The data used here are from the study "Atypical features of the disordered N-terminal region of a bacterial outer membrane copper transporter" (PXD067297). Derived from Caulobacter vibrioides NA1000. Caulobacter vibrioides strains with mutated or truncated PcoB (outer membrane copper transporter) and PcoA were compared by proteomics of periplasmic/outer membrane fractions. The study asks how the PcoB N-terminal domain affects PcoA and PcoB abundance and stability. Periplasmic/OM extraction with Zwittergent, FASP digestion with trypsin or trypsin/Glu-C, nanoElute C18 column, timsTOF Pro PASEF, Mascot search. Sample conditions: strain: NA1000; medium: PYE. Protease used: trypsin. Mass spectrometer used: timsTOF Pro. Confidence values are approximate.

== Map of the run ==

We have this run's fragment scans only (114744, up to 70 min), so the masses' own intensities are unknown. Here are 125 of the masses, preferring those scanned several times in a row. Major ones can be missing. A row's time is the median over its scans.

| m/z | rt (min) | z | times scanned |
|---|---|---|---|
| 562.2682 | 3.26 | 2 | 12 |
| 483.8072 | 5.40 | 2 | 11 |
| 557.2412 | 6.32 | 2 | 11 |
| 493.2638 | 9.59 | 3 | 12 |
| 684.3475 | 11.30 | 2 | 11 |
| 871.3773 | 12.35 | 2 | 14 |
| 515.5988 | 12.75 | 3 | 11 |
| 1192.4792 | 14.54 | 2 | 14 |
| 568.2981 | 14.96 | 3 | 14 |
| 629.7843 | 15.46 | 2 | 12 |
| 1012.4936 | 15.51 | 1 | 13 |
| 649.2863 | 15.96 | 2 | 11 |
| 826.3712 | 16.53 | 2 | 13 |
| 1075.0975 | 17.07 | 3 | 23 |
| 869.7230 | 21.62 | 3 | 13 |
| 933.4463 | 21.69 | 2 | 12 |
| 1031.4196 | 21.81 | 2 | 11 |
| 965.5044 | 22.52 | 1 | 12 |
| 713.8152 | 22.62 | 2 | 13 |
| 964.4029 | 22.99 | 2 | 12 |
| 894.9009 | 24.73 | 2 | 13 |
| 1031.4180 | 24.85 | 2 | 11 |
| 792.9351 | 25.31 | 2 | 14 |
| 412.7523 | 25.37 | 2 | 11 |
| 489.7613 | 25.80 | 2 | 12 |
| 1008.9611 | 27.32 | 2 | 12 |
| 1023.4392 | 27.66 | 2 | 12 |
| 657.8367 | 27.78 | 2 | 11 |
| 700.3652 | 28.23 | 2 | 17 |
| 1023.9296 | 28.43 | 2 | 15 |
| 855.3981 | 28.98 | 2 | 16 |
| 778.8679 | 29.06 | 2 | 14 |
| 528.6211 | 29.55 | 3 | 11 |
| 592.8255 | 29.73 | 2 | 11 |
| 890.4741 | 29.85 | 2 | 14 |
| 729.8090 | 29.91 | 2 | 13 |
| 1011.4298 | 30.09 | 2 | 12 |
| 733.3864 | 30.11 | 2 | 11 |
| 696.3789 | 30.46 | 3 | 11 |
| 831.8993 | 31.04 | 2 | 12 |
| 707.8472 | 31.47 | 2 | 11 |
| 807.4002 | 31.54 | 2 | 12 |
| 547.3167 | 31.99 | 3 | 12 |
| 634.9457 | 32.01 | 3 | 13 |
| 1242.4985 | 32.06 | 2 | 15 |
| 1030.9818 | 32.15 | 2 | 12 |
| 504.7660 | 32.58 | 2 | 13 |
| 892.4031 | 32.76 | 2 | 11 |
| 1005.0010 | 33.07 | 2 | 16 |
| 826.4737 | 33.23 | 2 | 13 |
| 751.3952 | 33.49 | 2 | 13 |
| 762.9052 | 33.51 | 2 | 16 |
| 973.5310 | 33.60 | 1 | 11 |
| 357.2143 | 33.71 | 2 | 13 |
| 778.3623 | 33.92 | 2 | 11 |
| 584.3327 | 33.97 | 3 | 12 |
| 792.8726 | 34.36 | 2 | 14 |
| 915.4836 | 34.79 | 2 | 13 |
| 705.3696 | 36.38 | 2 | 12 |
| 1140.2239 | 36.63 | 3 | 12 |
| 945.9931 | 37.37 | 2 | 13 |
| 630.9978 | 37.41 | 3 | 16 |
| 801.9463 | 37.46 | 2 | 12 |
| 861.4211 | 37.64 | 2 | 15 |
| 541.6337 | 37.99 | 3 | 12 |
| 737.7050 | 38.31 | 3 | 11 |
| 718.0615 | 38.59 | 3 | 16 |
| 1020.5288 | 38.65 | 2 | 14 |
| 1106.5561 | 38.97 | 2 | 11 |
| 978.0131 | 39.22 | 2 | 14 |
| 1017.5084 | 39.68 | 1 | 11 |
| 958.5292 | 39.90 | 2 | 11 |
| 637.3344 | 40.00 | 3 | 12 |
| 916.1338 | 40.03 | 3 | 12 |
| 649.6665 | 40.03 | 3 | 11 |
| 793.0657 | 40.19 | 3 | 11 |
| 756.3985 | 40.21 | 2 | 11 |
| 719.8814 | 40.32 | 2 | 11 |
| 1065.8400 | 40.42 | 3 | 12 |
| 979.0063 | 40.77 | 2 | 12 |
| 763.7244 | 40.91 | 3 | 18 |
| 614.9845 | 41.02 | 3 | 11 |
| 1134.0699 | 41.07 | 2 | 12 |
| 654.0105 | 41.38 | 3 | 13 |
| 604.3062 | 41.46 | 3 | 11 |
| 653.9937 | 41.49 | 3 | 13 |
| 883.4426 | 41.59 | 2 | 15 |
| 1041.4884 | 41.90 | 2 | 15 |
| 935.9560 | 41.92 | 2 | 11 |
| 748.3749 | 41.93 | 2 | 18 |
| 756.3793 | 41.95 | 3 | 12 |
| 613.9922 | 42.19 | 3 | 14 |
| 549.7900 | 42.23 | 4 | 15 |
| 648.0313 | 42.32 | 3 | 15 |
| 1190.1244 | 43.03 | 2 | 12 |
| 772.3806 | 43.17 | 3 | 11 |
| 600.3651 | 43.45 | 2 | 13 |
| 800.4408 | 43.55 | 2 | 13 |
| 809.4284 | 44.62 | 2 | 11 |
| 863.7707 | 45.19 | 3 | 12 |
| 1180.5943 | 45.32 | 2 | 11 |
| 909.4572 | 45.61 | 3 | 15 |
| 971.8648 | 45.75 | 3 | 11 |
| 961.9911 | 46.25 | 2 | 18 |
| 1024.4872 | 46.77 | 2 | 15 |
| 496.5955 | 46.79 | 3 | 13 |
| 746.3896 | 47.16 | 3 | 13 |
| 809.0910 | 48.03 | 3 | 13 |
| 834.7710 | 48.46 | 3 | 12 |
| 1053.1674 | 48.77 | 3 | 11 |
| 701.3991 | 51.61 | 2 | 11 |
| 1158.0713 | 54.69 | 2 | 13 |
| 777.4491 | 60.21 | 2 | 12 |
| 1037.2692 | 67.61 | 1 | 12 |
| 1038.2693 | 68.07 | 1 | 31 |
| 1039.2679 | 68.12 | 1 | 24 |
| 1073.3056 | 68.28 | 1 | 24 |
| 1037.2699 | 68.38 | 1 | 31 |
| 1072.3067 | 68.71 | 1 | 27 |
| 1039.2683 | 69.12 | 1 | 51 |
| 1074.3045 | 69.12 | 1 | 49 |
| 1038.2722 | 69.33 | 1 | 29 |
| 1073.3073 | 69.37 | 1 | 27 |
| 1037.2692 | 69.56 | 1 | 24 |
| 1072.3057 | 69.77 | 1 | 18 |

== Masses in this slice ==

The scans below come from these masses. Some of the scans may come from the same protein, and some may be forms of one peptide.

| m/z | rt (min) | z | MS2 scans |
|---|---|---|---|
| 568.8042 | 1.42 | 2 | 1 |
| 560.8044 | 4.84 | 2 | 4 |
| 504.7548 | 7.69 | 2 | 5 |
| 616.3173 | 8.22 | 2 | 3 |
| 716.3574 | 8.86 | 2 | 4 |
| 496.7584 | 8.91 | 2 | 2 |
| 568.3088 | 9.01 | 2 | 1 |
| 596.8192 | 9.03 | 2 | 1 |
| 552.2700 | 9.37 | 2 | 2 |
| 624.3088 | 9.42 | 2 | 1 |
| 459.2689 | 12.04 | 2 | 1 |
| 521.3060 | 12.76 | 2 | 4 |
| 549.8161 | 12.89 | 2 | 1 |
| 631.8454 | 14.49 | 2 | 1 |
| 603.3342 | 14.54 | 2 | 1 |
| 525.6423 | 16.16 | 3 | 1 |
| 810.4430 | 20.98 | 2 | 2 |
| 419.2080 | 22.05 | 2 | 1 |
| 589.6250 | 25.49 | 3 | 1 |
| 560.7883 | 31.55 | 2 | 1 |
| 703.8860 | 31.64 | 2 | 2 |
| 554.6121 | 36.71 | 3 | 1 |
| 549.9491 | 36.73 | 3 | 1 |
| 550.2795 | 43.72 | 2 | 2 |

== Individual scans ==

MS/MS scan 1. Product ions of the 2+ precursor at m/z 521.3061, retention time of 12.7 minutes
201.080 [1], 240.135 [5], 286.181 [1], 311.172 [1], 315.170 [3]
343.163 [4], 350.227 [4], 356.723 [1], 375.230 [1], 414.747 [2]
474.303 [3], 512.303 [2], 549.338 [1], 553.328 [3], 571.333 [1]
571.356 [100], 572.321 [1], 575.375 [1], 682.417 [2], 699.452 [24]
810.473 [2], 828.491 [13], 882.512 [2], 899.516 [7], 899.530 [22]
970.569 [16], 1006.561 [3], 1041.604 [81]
Best hit: AAAEKPVLSR
Posterior probability: 0.99
Other contenders: none found
Protein: Ribosome-recycling factor (frr, B8GWS0)
Annotation: 571.356 -> y5, 1041.604 -> precursor, 699.452 -> y6, 899.530 -> y8, 970.569 -> y9, 828.491 -> y7, 343.163 -> b4, 350.227 -> y6 2+, 474.303 -> y4, 512.303 -> precursor-H2O 2+, 882.512 -> y8-NH3, 414.747 -> y7 2+, 810.473 -> y7-H2O, 682.417 -> y6-NH3, 286.181 -> y5 2+, 375.230 -> y3

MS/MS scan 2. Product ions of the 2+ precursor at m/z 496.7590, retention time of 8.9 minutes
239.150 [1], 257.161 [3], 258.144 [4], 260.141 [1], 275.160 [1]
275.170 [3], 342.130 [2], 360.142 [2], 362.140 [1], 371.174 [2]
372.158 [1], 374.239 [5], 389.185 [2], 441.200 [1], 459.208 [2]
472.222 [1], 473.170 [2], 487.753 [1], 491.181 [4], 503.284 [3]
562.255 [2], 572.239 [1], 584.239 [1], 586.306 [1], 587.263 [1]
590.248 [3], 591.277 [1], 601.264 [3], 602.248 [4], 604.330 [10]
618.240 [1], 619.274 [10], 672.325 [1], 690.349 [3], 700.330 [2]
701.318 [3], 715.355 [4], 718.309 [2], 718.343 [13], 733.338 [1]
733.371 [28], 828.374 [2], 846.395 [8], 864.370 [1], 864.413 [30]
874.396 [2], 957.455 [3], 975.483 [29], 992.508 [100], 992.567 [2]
Best hit: KMETEVQK
Posterior probability: 0.99
Other contenders: none found
Protein: Ribosome-recycling factor (frr, B8GWS0)
Annotation: 992.508 -> precursor, 864.413 -> y7, 733.371 -> y6, 718.343 -> b6, 604.330 -> y5, 619.274 -> b5, 846.395 -> b7, 374.239 -> y3, 602.248 -> b5-NH3, 715.355 -> y6-H2O, 258.144 -> y2-NH3, 491.181 -> internal METE, 690.349 -> a6, 701.318 -> b6-NH3, 503.284 -> y4, 257.161 -> y2-H2O, 601.264 -> b5-H2O, 275.170 -> y2, 360.142 -> internal ETE, 389.185 -> b3, 459.208 -> internal ETEV, 371.174 -> b3-H2O, 342.130 -> internal ETE-H2O, 700.330 -> b6-H2O, 591.277 -> a5, 472.222 -> b4-H2O, 487.753 -> precursor-H2O 2+, 372.158 -> b3-NH3, 362.140 -> internal MET, 260.141 -> b2

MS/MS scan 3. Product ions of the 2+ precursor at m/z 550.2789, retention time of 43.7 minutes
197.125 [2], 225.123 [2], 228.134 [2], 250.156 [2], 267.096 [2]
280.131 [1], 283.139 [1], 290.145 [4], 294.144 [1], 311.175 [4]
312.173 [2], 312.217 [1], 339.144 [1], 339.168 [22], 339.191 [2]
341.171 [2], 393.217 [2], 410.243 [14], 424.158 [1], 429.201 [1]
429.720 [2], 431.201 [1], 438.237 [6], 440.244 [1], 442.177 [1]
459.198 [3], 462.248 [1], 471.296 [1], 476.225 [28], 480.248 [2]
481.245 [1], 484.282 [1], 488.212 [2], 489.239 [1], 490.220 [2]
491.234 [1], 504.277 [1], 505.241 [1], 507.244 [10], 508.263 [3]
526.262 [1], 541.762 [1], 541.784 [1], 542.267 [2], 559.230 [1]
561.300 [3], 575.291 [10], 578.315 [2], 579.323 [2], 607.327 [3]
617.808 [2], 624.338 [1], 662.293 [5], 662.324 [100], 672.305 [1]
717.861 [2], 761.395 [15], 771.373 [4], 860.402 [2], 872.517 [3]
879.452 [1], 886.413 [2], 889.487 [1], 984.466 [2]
Best hit: (pyro)-QINVSVWDR
Posterior probability: 0.99
Other contenders: none found
Protein: Ribosome-recycling factor (frr, B8GWS0)
Annotation: 662.324 -> y5, 476.225 -> y3, 339.168 -> b3, 761.395 -> y6, 410.243 -> a4, 575.291 -> y4, 438.237 -> b4, 311.175 -> a3, 290.145 -> y2, 459.198 -> y3-NH3, 197.125 -> a2, 228.134 -> internal IN, 542.267 -> precursor-NH3 2+ isotope, 225.123 -> b2, 488.212 -> internal SVWD, 541.762 -> precursor-NH3 2+, 624.338 -> b6

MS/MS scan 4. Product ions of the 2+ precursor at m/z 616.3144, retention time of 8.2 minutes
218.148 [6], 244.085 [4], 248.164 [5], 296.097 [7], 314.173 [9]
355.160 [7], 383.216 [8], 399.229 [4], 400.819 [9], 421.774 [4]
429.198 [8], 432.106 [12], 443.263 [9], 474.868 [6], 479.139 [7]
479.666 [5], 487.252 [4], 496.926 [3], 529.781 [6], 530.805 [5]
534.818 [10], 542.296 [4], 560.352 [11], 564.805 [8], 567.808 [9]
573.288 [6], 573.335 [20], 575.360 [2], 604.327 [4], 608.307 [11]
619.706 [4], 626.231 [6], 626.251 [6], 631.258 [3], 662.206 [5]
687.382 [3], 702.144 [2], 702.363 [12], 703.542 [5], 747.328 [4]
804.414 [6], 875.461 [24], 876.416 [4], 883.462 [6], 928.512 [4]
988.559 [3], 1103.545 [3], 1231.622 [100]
Best hit: DGAIAEDERKK
Posterior probability: 0.90
Other contenders: none found
Protein: Ribosome-recycling factor (frr, B8GWS0)
Annotation: 1231.622 -> precursor, 875.461 -> y7, 560.352 -> y4, 804.414 -> y6, 988.559 -> y8

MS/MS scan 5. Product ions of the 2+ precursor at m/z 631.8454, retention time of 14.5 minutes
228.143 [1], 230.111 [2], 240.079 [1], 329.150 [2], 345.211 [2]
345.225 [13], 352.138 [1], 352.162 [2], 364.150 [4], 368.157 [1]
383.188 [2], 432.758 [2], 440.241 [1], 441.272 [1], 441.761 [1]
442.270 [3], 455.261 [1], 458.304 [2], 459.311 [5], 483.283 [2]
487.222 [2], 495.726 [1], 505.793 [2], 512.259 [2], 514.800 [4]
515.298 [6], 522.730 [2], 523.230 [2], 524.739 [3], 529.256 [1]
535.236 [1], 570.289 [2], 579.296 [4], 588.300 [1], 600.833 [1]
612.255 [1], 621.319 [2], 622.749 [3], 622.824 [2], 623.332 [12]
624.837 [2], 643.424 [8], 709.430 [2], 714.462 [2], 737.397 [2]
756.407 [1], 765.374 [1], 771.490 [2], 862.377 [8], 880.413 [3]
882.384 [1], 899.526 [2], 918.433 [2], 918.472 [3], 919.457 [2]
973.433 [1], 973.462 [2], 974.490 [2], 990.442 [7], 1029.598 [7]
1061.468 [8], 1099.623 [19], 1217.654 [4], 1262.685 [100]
Best hit: YAEQQK(cam)IAVR
Posterior probability: 0.90
Other contenders: none found
Protein: Ribosome-recycling factor (frr, B8GWS0)
Annotation: 1262.685 -> precursor, 1099.623 -> y9, 345.225 -> y3, 623.332 -> precursor-NH3 2+, 643.424 -> y5, 514.800 -> y8 2+, 364.150 -> b3, 918.472 -> b7, 899.526 -> y7, 505.793 -> y8-H2O 2+, 771.490 -> y6, 458.304 -> y4, 441.761 -> y7-NH3 2+

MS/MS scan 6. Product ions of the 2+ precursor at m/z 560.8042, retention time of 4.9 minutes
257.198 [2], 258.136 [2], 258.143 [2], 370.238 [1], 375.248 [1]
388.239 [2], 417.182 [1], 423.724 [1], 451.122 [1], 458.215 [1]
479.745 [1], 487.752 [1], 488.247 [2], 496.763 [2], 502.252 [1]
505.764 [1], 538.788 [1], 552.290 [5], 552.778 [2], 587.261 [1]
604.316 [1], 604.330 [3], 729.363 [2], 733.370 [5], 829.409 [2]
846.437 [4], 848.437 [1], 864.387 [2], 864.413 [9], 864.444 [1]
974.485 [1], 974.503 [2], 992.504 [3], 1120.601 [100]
Compared with scan 2, this peptide measures about 128.09 Da heavier. The peaks in common include that scan's y5, y6 and y7. Shifted by that mass: scan 2's b2 to 388.239 (b3 here), b6 to 846.437 (b7 here), b7 to 974.503 (b8 here).
Best hit: KKMETEVQK
Posterior probability: 0.99
Other contenders: none found
Protein: Ribosome-recycling factor (frr, B8GWS0)
Annotation: 1120.601 -> precursor, 864.413 -> y7, 552.290 -> precursor-NH3 2+, 733.370 -> y6, 846.437 -> b7, 992.504 -> y8, 604.330 -> y5, 257.198 -> b2, 496.763 -> y8 2+, 388.239 -> b3, 829.409 -> b7-NH3, 488.247 -> y8-NH3 2+, 258.143 -> y2-NH3, 974.503 -> b8, 729.363 -> b6-H2O, 423.724 -> b7 2+, 487.752 -> b8 2+

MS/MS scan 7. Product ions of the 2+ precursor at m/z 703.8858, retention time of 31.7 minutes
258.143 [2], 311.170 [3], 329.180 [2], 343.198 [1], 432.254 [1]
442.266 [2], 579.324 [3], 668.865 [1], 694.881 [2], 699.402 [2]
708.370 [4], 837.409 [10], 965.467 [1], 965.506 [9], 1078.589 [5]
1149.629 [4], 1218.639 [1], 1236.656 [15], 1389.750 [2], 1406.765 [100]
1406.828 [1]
Best hit: AVSALKEEFGSLR
Posterior probability: 0.99
Other contenders: none found
Protein: Ribosome-recycling factor (frr, B8GWS0)
Annotation: 1406.765 -> precursor, 1236.656 -> y11, 837.409 -> y7, 965.506 -> y8, 1078.589 -> y9, 708.370 -> y6, 1149.629 -> y10, 579.324 -> y5, 311.170 -> b4-H2O, 329.180 -> b4, 442.266 -> b5, 694.881 -> precursor-H2O 2+, 699.402 -> b7, 258.143 -> b3, 432.254 -> y4, 1218.639 -> y11-H2O

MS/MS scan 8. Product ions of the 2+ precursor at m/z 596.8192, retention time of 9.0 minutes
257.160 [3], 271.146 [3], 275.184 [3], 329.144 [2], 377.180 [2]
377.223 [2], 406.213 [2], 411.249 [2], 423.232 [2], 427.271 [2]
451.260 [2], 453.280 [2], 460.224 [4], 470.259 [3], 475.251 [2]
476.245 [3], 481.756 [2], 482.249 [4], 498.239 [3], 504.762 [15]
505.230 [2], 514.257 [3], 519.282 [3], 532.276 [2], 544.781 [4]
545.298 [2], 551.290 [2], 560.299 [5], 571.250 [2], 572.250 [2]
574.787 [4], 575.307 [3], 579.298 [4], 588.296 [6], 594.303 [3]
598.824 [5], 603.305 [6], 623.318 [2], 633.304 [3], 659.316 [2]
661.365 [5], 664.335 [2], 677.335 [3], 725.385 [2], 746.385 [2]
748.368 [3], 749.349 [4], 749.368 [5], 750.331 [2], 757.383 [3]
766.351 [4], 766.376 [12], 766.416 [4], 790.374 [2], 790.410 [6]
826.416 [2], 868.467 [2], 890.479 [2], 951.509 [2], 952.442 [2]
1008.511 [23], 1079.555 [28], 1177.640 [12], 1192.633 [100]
Best hit: IAGK(cam)YAEQQK
Posterior probability: 0.90
Other contenders: none found
Protein: Ribosome-recycling factor (frr, B8GWS0)
Annotation: 1192.633 -> precursor, 1079.555 -> y9, 1008.511 -> y8, 504.762 -> y8 2+, 766.376 -> y6, 603.305 -> y5, 790.410 -> b7, 588.296 -> precursor-NH3 2+, 661.365 -> b6, 749.349 -> y6-NH3, 748.368 -> y6-H2O, 514.257 -> y4-H2O, 476.245 -> y7 2+, 257.160 -> y2-H2O, 329.144 -> internal AEQ, 427.271 -> b4, 532.276 -> y4

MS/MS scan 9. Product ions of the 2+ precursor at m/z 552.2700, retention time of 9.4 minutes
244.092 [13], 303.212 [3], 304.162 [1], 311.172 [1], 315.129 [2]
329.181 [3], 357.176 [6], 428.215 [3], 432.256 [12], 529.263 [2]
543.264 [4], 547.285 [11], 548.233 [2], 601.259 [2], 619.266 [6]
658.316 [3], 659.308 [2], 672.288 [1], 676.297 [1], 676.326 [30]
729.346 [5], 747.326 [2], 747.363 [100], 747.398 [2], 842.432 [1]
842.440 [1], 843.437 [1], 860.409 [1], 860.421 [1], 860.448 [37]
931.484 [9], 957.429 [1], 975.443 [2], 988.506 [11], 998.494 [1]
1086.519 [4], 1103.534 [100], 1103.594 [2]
Compared with scan 4, the neutral mass is about 128.09 Da lighter. Shifted by that mass: that scan's y4 to 432.256 (y3 here), y6 to 676.326 (y5 here), y7 to 747.363 (y6 here).
Best hit: DGAIAEDERK
Posterior probability: 0.99
Other contenders: none found
Protein: Ribosome-recycling factor (frr, B8GWS0)
Annotation: 747.363 -> y6, 1103.534 -> precursor, 860.448 -> y7, 676.326 -> y5, 244.092 -> b3, 432.256 -> y3, 988.506 -> y9, 547.285 -> y4, 931.484 -> y8, 357.176 -> b4, 543.264 -> precursor-H2O 2+, 329.181 -> a4, 658.316 -> y5-H2O, 303.212 -> y2, 428.215 -> b5, 957.429 -> b9, 842.440 -> y7-H2O, 672.288 -> b7

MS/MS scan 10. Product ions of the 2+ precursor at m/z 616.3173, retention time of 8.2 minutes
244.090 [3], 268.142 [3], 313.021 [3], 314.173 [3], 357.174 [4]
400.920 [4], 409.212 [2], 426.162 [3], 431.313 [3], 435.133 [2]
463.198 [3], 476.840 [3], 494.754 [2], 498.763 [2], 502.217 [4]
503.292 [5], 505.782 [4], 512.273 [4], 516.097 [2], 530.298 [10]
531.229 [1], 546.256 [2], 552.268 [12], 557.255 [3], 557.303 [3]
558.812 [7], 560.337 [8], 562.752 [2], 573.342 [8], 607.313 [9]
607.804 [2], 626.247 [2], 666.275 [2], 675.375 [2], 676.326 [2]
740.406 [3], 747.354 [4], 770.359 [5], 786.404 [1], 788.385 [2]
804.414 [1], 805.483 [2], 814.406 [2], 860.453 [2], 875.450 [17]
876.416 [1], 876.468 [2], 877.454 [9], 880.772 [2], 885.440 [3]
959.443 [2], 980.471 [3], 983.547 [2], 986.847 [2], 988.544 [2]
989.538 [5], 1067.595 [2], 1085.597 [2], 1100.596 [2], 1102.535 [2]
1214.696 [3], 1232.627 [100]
Same precursor as scan 4 and at about the same time. Recurring here: scan 4's y6, y7 and y8.
Best hit: DGAIAEDERKK
Posterior probability: 0.99
Other contenders: none found
Protein: Ribosome-recycling factor (frr, B8GWS0)
Annotation: 875.450 -> y7, 530.298 -> y9 2+, 607.313 -> precursor-H2O 2+, 558.812 -> y10 2+, 357.174 -> b4, 244.090 -> b3, 557.255 -> b6, 431.313 -> y3, 607.804 -> precursor-NH3 2+, 675.375 -> y5, 988.544 -> y8, 804.414 -> y6, 786.404 -> y6-H2O

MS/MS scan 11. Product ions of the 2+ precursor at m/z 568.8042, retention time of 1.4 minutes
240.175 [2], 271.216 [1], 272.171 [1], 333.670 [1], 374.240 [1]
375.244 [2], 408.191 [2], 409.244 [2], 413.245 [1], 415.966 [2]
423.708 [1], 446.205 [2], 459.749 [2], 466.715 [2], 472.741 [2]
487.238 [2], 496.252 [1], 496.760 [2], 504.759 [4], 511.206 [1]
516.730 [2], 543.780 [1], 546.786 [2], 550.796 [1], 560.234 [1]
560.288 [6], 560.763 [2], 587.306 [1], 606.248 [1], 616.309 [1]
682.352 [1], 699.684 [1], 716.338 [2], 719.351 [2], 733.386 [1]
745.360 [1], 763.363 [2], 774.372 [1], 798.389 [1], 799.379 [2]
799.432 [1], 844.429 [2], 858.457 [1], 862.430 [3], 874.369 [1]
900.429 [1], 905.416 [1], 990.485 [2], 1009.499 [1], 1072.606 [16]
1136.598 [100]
Compared with scan 6, the neutral mass is about 16.00 Da heavier. Recurring here: that scan's y6. Shifted by that mass, divided by the ion's charge: scan 6's b7 to 862.430, b8 to 990.485, y8 2+ to 504.759.
Best hit: KKM(ox)ETEVQK
Posterior probability: 0.99
Other contenders: none found
Protein: Ribosome-recycling factor (frr, B8GWS0)
Annotation: 1136.598 -> precursor, 560.288 -> precursor-NH3 2+, 504.759 -> y8 2+, 862.430 -> b7, 763.363 -> b6, 990.485 -> b8, 240.175 -> b2-NH3, 487.238 -> b8-NH3 2+, 716.338 -> y6-NH3, 844.429 -> b7-H2O, 733.386 -> y6, 587.306 -> y5-NH3, 745.360 -> b6-H2O, 374.240 -> y3, 496.252 -> y8-NH3 2+, 616.309 -> b5-H2O

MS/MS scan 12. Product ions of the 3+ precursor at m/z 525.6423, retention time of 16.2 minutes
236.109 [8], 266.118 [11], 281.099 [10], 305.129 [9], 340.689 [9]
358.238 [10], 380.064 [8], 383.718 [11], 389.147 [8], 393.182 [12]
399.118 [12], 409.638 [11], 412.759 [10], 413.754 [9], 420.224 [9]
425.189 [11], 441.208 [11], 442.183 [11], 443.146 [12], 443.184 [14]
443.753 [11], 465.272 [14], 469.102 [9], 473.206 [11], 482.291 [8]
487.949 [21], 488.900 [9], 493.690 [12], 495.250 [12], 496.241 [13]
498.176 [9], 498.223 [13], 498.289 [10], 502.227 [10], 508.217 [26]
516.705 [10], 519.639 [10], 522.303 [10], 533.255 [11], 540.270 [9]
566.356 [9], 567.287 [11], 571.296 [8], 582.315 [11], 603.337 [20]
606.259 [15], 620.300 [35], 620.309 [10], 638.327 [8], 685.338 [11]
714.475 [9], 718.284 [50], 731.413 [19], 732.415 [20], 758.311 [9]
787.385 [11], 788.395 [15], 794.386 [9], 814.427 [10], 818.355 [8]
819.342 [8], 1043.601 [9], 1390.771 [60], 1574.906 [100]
Best hit: IAGKYAEQQKIAVR
Posterior probability: 0.90
Other contenders: none found
Protein: Ribosome-recycling factor (frr, B8GWS0)
Annotation: 1574.906 -> precursor, 1390.771 -> y12, 603.337 -> y10 2+, 731.413 -> y13 2+, 495.250 -> b9 2+, 519.639 -> precursor-H2O 3+, 714.475 -> y6

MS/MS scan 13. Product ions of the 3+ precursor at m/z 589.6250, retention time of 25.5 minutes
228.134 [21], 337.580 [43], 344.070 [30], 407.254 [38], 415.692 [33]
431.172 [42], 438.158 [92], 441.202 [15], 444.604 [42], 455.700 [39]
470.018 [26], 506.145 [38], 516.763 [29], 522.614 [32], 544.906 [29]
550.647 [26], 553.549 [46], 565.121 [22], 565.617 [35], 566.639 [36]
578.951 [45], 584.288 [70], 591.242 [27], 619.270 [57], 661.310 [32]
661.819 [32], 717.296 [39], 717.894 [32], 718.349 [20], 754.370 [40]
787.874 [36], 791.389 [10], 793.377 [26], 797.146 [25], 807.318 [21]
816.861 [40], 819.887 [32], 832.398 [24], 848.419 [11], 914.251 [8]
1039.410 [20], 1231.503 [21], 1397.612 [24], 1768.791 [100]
Best hit: KMETEVQKMTDDAIK
Posterior probability: 0.90
Other contenders: none found
Protein: Ribosome-recycling factor (frr, B8GWS0)
Annotation: 619.270 -> b5, 754.370 -> y13 2+, 661.310 -> b11 2+, 819.887 -> y14 2+, 516.763 -> y9-NH3 2+, 793.377 -> y7, 718.349 -> b6

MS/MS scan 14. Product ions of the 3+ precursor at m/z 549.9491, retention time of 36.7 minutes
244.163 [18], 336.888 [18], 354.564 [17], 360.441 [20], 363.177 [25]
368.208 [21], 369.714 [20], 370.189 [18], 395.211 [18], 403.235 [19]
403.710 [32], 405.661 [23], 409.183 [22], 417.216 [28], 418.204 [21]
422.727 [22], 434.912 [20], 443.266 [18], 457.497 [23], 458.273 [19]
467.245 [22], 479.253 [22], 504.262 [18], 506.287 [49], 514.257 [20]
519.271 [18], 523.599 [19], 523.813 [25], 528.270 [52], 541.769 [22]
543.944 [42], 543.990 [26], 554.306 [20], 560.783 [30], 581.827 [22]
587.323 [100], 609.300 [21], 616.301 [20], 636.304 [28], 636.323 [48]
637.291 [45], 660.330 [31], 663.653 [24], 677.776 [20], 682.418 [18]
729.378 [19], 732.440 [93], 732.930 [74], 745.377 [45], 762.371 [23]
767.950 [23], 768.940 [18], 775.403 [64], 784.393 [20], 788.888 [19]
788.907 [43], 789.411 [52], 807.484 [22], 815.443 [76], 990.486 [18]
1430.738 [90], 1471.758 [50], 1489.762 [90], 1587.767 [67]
Best hit: no reliable match

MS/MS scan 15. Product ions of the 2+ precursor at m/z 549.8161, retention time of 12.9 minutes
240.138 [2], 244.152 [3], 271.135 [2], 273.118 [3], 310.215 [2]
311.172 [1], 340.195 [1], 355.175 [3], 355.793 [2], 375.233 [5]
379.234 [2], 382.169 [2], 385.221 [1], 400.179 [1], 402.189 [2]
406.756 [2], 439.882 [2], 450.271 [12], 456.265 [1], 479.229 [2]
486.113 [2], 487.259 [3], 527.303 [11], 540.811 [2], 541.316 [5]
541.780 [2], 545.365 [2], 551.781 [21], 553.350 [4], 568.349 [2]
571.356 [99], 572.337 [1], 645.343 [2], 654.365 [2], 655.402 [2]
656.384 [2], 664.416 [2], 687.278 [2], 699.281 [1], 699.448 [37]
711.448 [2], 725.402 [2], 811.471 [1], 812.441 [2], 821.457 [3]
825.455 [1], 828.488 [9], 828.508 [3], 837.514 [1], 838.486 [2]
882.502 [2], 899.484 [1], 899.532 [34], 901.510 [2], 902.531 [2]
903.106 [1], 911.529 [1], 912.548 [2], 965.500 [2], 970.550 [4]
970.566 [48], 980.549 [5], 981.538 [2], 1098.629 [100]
Compared with scan 1, this peptide measures about 57.02 Da heavier. Recurring here: that scan's y3, y5, y6, y7, y8 and y9. Moved by the same mass: that scan's b4 to 400.179.
Best hit: (cam)-AAAEKPVLSR
Posterior probability: 0.75
Other contenders: none found
Protein: Ribosome-recycling factor (frr, B8GWS0), if the peptide is right
Annotation: 1098.629 -> precursor, 571.356 -> y5, 970.566 -> y9, 699.448 -> y6, 899.532 -> y8, 450.271 -> y8 2+, 828.488 -> y7, 375.233 -> y3, 553.350 -> y5-H2O, 540.811 -> precursor-H2O 2+, 382.169 -> b4-H2O, 882.502 -> y8-NH3, 271.135 -> b3, 811.471 -> y7-NH3, 400.179 -> b4

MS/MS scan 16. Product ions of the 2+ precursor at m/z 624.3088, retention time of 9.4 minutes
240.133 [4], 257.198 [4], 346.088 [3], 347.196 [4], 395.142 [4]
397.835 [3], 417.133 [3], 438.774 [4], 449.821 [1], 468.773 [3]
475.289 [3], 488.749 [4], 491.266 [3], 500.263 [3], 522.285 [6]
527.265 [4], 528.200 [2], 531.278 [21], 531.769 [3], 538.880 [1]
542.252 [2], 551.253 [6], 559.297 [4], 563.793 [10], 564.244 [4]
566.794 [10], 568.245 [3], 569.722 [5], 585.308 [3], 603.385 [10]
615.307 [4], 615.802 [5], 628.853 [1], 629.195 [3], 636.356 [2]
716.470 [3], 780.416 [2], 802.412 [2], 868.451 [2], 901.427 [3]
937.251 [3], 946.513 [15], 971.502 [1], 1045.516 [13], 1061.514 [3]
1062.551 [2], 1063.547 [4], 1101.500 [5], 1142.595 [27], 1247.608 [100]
Best hit: DAN(deam)DDLKKAEK
Posterior probability: 0.99
Other contenders: none found
Protein: Ribosome-recycling factor (frr, B8GWS0)
Annotation: 1247.608 -> precursor, 531.278 -> y9 2+, 946.513 -> y8, 603.385 -> y5, 566.794 -> y10 2+, 551.253 -> b10 2+, 1101.500 -> b10, 615.802 -> precursor-NH3 2+, 347.196 -> y3, 615.307 -> precursor-H2O 2+, 475.289 -> y4, 346.088 -> internal N(deam)DD, 417.133 -> b4, 716.470 -> y6, 901.427 -> b8, 542.252 -> b10-H2O 2+

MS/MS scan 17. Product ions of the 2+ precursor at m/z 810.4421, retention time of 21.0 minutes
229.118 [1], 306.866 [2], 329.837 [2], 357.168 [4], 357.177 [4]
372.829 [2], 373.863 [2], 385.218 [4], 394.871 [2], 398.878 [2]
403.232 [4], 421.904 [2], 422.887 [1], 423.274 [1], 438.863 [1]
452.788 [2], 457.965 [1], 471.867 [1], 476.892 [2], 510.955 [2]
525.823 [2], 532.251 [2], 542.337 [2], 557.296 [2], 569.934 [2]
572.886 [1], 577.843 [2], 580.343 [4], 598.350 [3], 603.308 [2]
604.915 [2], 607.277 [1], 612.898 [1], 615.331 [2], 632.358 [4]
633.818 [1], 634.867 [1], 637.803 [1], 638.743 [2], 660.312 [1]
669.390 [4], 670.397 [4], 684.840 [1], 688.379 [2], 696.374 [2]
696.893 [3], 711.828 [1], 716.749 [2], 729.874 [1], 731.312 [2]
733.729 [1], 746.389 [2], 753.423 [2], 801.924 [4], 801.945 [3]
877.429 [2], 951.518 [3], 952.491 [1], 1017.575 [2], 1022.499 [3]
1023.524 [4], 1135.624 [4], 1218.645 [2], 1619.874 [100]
Best hit: DLQKIAGKYAEQQK
Posterior probability: 0.99
Other contenders: none found
Protein: Ribosome-recycling factor (frr, B8GWS0)
Annotation: 1619.874 -> precursor, 669.390 -> b6, 357.177 -> b3, 385.218 -> y3-H2O, 801.924 -> precursor-NH3 2+, 403.232 -> y3, 1135.624 -> y10, 580.343 -> b5-H2O, 632.358 -> y11 2+, 598.350 -> b5, 603.308 -> y5, 696.374 -> y12 2+, 877.429 -> y7-NH3, 1017.575 -> b9, 229.118 -> b2

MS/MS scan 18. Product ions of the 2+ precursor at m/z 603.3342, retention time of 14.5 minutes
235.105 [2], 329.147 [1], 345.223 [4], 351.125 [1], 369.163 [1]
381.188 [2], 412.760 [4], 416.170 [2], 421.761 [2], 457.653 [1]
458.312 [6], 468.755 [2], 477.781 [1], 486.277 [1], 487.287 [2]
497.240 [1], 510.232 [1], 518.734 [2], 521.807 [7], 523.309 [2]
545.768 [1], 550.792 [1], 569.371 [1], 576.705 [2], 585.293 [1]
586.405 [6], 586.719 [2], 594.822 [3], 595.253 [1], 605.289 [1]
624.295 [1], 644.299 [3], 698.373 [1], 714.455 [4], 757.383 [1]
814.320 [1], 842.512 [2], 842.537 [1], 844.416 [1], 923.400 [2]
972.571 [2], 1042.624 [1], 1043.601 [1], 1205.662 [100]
Relative to scan 5, the neutral mass is about 57.02 Da lighter. Shared peaks include that scan's y3 and y4. Moved by the same mass, divided by the ion's charge: that scan's y5 to 586.405, y6 to 714.455, y7 to 842.512, y8 2+ to 486.277.
Best hit: YAEQQKIAVR
Posterior probability: 0.99
Other contenders: none found
Protein: Ribosome-recycling factor (frr, B8GWS0)
Annotation: 1205.662 -> precursor, 521.807 -> y9 2+, 586.405 -> y5, 458.312 -> y4, 714.455 -> y6, 345.223 -> y3, 594.822 -> precursor-NH3 2+, 421.761 -> y7 2+, 842.512 -> y7, 235.105 -> b2, 486.277 -> y8 2+, 844.416 -> b7-NH3, 569.371 -> y5-NH3

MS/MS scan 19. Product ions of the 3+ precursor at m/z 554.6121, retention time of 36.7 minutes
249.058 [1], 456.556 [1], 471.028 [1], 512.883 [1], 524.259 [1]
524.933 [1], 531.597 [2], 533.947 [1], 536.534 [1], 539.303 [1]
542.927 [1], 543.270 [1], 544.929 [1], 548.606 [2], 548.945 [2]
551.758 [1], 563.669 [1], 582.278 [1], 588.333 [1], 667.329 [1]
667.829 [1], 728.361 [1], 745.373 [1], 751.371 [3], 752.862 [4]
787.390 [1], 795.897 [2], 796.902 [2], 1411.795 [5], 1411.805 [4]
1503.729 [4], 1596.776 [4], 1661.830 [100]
Best hit: ASGLGLNPVVEGQNLR + a calcium ion in place of two protons (+37.947 Da) (site open)
Posterior probability: 0.40
Other contenders: none found
Protein: Ribosome-recycling factor (frr, B8GWS0), if the peptide is right
Annotation: 1661.830 -> precursor, 1503.729 -> y14, 548.945 -> precursor-NH3 3+, 795.897 -> y15 2+, 548.606 -> precursor-H2O 3+, 582.278 -> y10 2+, 667.829 -> y12 2+ isotope, 787.390 -> y15-NH3 2+, 667.329 -> y12 2+

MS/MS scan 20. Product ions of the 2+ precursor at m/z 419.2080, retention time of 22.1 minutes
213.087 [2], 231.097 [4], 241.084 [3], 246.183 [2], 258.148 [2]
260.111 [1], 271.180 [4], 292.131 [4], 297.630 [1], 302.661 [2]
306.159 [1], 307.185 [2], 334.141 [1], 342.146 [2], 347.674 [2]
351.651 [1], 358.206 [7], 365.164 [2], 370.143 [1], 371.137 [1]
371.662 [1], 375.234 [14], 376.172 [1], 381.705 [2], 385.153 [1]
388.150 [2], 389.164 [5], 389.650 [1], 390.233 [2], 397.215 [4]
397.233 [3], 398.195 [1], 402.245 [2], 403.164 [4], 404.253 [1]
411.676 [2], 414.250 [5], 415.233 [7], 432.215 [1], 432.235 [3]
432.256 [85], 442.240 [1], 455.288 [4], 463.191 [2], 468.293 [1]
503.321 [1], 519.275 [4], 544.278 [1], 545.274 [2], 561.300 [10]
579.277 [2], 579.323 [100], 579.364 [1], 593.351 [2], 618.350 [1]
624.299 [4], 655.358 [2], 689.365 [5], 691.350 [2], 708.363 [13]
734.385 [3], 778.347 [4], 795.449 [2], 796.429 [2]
Against scan 7, this peptide measures about 569.36 Da lighter. Recurring here: that scan's y4, y5 and y6.
Best hit: EEFGSLR
Posterior probability: 0.98
Other contenders: none found
Protein: Ribosome-recycling factor (frr, B8GWS0)
Annotation: 579.323 -> y5, 432.256 -> y4, 375.234 -> y3, 708.363 -> y6, 415.233 -> y4-NH3, 358.206 -> y3-NH3, 292.131 -> internal FGS, 231.097 -> a2, 241.084 -> b2-H2O, 388.150 -> b3-H2O, 334.141 -> internal EFG

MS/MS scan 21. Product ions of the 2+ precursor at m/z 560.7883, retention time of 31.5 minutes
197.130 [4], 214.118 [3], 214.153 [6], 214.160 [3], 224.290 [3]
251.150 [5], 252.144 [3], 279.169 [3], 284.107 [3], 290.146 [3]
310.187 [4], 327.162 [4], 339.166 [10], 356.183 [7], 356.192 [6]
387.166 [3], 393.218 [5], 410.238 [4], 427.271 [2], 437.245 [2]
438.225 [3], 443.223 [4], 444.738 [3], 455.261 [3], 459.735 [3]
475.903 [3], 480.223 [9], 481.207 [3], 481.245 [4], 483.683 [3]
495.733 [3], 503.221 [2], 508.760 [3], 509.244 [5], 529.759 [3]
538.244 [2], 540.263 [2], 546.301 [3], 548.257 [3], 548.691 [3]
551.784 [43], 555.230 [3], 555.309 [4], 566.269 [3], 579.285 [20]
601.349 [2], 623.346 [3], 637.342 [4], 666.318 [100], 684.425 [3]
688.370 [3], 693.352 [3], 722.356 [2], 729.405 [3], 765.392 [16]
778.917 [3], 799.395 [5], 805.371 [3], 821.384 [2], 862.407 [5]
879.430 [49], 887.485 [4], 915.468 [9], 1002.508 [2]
Best hit: QINVSVW(kyn)DR
Posterior probability: 0.90
Other contenders: none found
Protein: Ribosome-recycling factor (frr, B8GWS0)
Annotation: 666.318 -> y5, 879.430 -> y7, 551.784 -> precursor-H2O 2+, 579.285 -> y4, 765.392 -> y6, 339.166 -> b3-NH3, 480.223 -> y3, 214.153 -> a2, 356.192 -> b3, 862.407 -> y7-NH3, 214.118 -> internal NV, 623.346 -> b6-H2O, 455.261 -> b4, 290.146 -> y2, 437.245 -> b4-H2O

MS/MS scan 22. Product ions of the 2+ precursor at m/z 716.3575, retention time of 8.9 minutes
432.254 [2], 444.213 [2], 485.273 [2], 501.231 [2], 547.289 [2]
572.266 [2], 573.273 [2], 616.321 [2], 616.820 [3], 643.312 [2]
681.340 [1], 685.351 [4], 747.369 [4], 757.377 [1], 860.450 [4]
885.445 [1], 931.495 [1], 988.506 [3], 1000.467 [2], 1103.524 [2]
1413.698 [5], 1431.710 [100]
Relative to scan 9, the neutral mass is about 328.17 Da heavier. The peaks in common include scan 9's y3, y4, y6, y7, y8 and y9. Moved by the same mass: that scan's b3 to 572.266 (b6 here), b4 to 685.351 (b7 here), b7 to 1000.467 (b10 here).
Best hit: AEKDGAIAEDERK
Posterior probability: 0.99
Other contenders: none found
Protein: Ribosome-recycling factor (frr, B8GWS0)
Annotation: 1431.710 -> precursor, 747.369 -> y6, 860.450 -> y7, 685.351 -> b7, 988.506 -> y9, 1103.524 -> y10, 547.289 -> y4, 1000.467 -> b10, 444.213 -> b4, 572.266 -> b6, 643.312 -> b12 2+, 432.254 -> y3, 616.321 -> y11 2+, 501.231 -> b5, 885.445 -> b9, 931.495 -> y8

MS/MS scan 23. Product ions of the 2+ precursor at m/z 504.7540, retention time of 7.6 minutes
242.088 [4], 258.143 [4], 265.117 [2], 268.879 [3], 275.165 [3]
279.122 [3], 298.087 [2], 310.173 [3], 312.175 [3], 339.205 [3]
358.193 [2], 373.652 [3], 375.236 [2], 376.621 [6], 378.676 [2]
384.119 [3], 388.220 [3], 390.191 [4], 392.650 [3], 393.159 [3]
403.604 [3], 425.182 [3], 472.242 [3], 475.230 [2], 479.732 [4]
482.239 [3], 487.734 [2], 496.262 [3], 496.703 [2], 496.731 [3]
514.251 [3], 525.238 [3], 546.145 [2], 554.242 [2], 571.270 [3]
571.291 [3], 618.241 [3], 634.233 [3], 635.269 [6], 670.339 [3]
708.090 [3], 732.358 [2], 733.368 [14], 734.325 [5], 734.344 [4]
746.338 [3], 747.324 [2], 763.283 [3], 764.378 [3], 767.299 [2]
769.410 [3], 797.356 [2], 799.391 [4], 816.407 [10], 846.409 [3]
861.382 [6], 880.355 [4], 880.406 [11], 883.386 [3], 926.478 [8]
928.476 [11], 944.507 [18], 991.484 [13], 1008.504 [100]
Against scan 2, the neutral mass is about 15.99 Da heavier. Recurring here: scan 2's y6. Shifted by that mass: scan 2's b5 to 635.269, b6 to 734.344, y7 to 880.406.
Best hit: KM(ox)ETEVQK
Posterior probability: 0.90
Other contenders: none found
Protein: Ribosome-recycling factor (frr, B8GWS0)
Annotation: 1008.504 -> precursor, 733.368 -> y6, 880.406 -> y7, 816.407 -> y7-CH4SO, 635.269 -> b5, 734.344 -> b6, 258.143 -> y2-NH3, 571.270 -> b5-CH4SO, 670.339 -> b6-CH4SO, 618.241 -> b5-NH3

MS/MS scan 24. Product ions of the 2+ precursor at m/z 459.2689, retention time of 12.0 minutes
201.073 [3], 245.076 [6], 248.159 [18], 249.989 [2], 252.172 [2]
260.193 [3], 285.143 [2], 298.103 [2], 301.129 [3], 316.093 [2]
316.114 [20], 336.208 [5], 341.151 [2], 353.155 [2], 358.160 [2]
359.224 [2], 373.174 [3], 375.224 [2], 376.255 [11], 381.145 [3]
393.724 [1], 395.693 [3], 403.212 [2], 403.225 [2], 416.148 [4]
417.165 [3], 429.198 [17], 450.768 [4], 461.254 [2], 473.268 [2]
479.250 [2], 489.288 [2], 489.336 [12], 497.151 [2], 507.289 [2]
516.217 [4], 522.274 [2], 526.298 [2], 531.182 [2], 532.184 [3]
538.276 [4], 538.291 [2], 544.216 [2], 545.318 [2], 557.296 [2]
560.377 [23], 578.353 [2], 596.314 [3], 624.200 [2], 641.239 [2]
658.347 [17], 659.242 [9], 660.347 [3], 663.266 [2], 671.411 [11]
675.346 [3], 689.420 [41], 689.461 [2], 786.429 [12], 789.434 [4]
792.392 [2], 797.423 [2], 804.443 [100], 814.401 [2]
Best hit: IDEALKTK
Posterior probability: 0.99
Other contenders: none found
Protein: Ribosome-recycling factor (frr, B8GWS0)
Annotation: 804.443 -> y7, 689.420 -> y6, 560.377 -> y5, 316.114 -> internal DEA, 248.159 -> y2, 429.198 -> b4, 489.336 -> y4, 786.429 -> y7-H2O, 671.411 -> y6-H2O, 376.255 -> y3, 245.076 -> internal DE, 336.208 -> y6-H2O 2+, 359.224 -> y3-NH3, 298.103 -> internal DEA-H2O, 358.160 -> b3, 393.724 -> y7-H2O 2+
Probably mixed in: GADHYDLK (2+, m/z 459.72): 375.224 -> y3, 544.216 -> b5, 659.242 -> b6, 675.346 -> y5

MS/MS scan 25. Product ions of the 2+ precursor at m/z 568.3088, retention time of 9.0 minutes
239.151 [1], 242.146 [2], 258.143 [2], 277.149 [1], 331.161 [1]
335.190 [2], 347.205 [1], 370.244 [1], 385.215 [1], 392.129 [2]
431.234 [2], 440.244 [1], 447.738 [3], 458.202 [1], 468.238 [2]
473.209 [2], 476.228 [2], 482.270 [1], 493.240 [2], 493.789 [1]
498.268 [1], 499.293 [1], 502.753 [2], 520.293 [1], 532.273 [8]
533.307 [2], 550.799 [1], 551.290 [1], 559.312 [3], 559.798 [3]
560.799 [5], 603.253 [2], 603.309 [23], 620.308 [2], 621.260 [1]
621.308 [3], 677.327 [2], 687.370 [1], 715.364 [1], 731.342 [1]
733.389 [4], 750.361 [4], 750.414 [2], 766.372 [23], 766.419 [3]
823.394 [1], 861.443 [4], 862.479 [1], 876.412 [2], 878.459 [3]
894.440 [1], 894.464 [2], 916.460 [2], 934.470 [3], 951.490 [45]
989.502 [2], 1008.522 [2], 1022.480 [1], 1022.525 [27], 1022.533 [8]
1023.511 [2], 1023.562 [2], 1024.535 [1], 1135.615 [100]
Compared with scan 8, the neutral mass is about 57.02 Da lighter. Recurring here: that scan's y4, y5 and y6. Moved by the same mass, divided by the ion's charge: scan 8's b4 to 370.244, b7 to 733.389, y7 2+ to 447.738, y8 to 951.490, y9 to 1022.525.
Best hit: IAGKYAEQQK
Posterior probability: 0.99
Other contenders: none found
Protein: Ribosome-recycling factor (frr, B8GWS0)
Annotation: 1135.615 -> precursor, 951.490 -> y8, 1022.525 -> y9, 603.309 -> y5, 766.372 -> y6, 532.273 -> y4, 861.443 -> b8, 733.389 -> b7, 447.738 -> y7 2+, 559.798 -> precursor-NH3 2+, 934.470 -> y8-NH3, 989.502 -> b9, 242.146 -> b3, 894.464 -> y7, 533.307 -> b5, 258.143 -> y2-NH3, 370.244 -> b4

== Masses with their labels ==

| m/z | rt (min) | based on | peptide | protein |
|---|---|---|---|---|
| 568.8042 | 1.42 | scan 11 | KKM(ox)ETEVQK | frr |
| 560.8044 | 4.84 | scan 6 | KKMETEVQK | frr |
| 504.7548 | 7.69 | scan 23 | KM(ox)ETEVQK | frr |
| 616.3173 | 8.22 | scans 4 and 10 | DGAIAEDERKK | frr |
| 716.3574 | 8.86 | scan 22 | AEKDGAIAEDERK | frr |
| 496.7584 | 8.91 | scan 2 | KMETEVQK | frr |
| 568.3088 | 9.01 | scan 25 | IAGKYAEQQK | frr |
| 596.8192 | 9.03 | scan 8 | IAGK(cam)YAEQQK | frr |
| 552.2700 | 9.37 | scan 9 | DGAIAEDERK | frr |
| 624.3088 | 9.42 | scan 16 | DAN(deam)DDLKKAEK | frr |
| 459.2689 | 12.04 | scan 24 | IDEALKTK | frr |
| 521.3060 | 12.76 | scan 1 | AAAEKPVLSR | frr |
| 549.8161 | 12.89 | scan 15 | (cam)-AAAEKPVLSR (uncertain) | frr, if the peptide is right |
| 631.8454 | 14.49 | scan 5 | YAEQQK(cam)IAVR | frr |
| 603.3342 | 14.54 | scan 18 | YAEQQKIAVR | frr |
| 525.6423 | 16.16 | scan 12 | IAGKYAEQQKIAVR | frr |
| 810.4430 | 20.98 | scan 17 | DLQKIAGKYAEQQK | frr |
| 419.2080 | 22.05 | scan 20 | EEFGSLR | frr |
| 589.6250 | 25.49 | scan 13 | KMETEVQKMTDDAIK | frr |
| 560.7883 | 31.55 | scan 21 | QINVSVW(kyn)DR | frr |
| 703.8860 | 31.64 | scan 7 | AVSALKEEFGSLR | frr |
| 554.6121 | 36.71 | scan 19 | ASGLGLNPVVEGQNLR + a calcium ion in place of two protons (+37.947 Da) (site open) (only a guess) | frr, if the peptide is right |
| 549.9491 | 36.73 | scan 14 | unknown | - |
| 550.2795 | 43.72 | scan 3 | (pyro)-QINVSVWDR | frr |

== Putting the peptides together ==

- Scans 1, 2, 3, 4, 5, 6, 7, 8, 9, 10, 11, 12, 13, 16, 17, 18, 20, 21, 22, 23, 24 and 25: 16 peptides of Ribosome-recycling factor (frr, B8GWS0). These scans cover residues 2-11, 19-31, 67-75, 115-132, 137-172 and 174-181 of its 188 residues. Scans 15 and 19 may belong here too.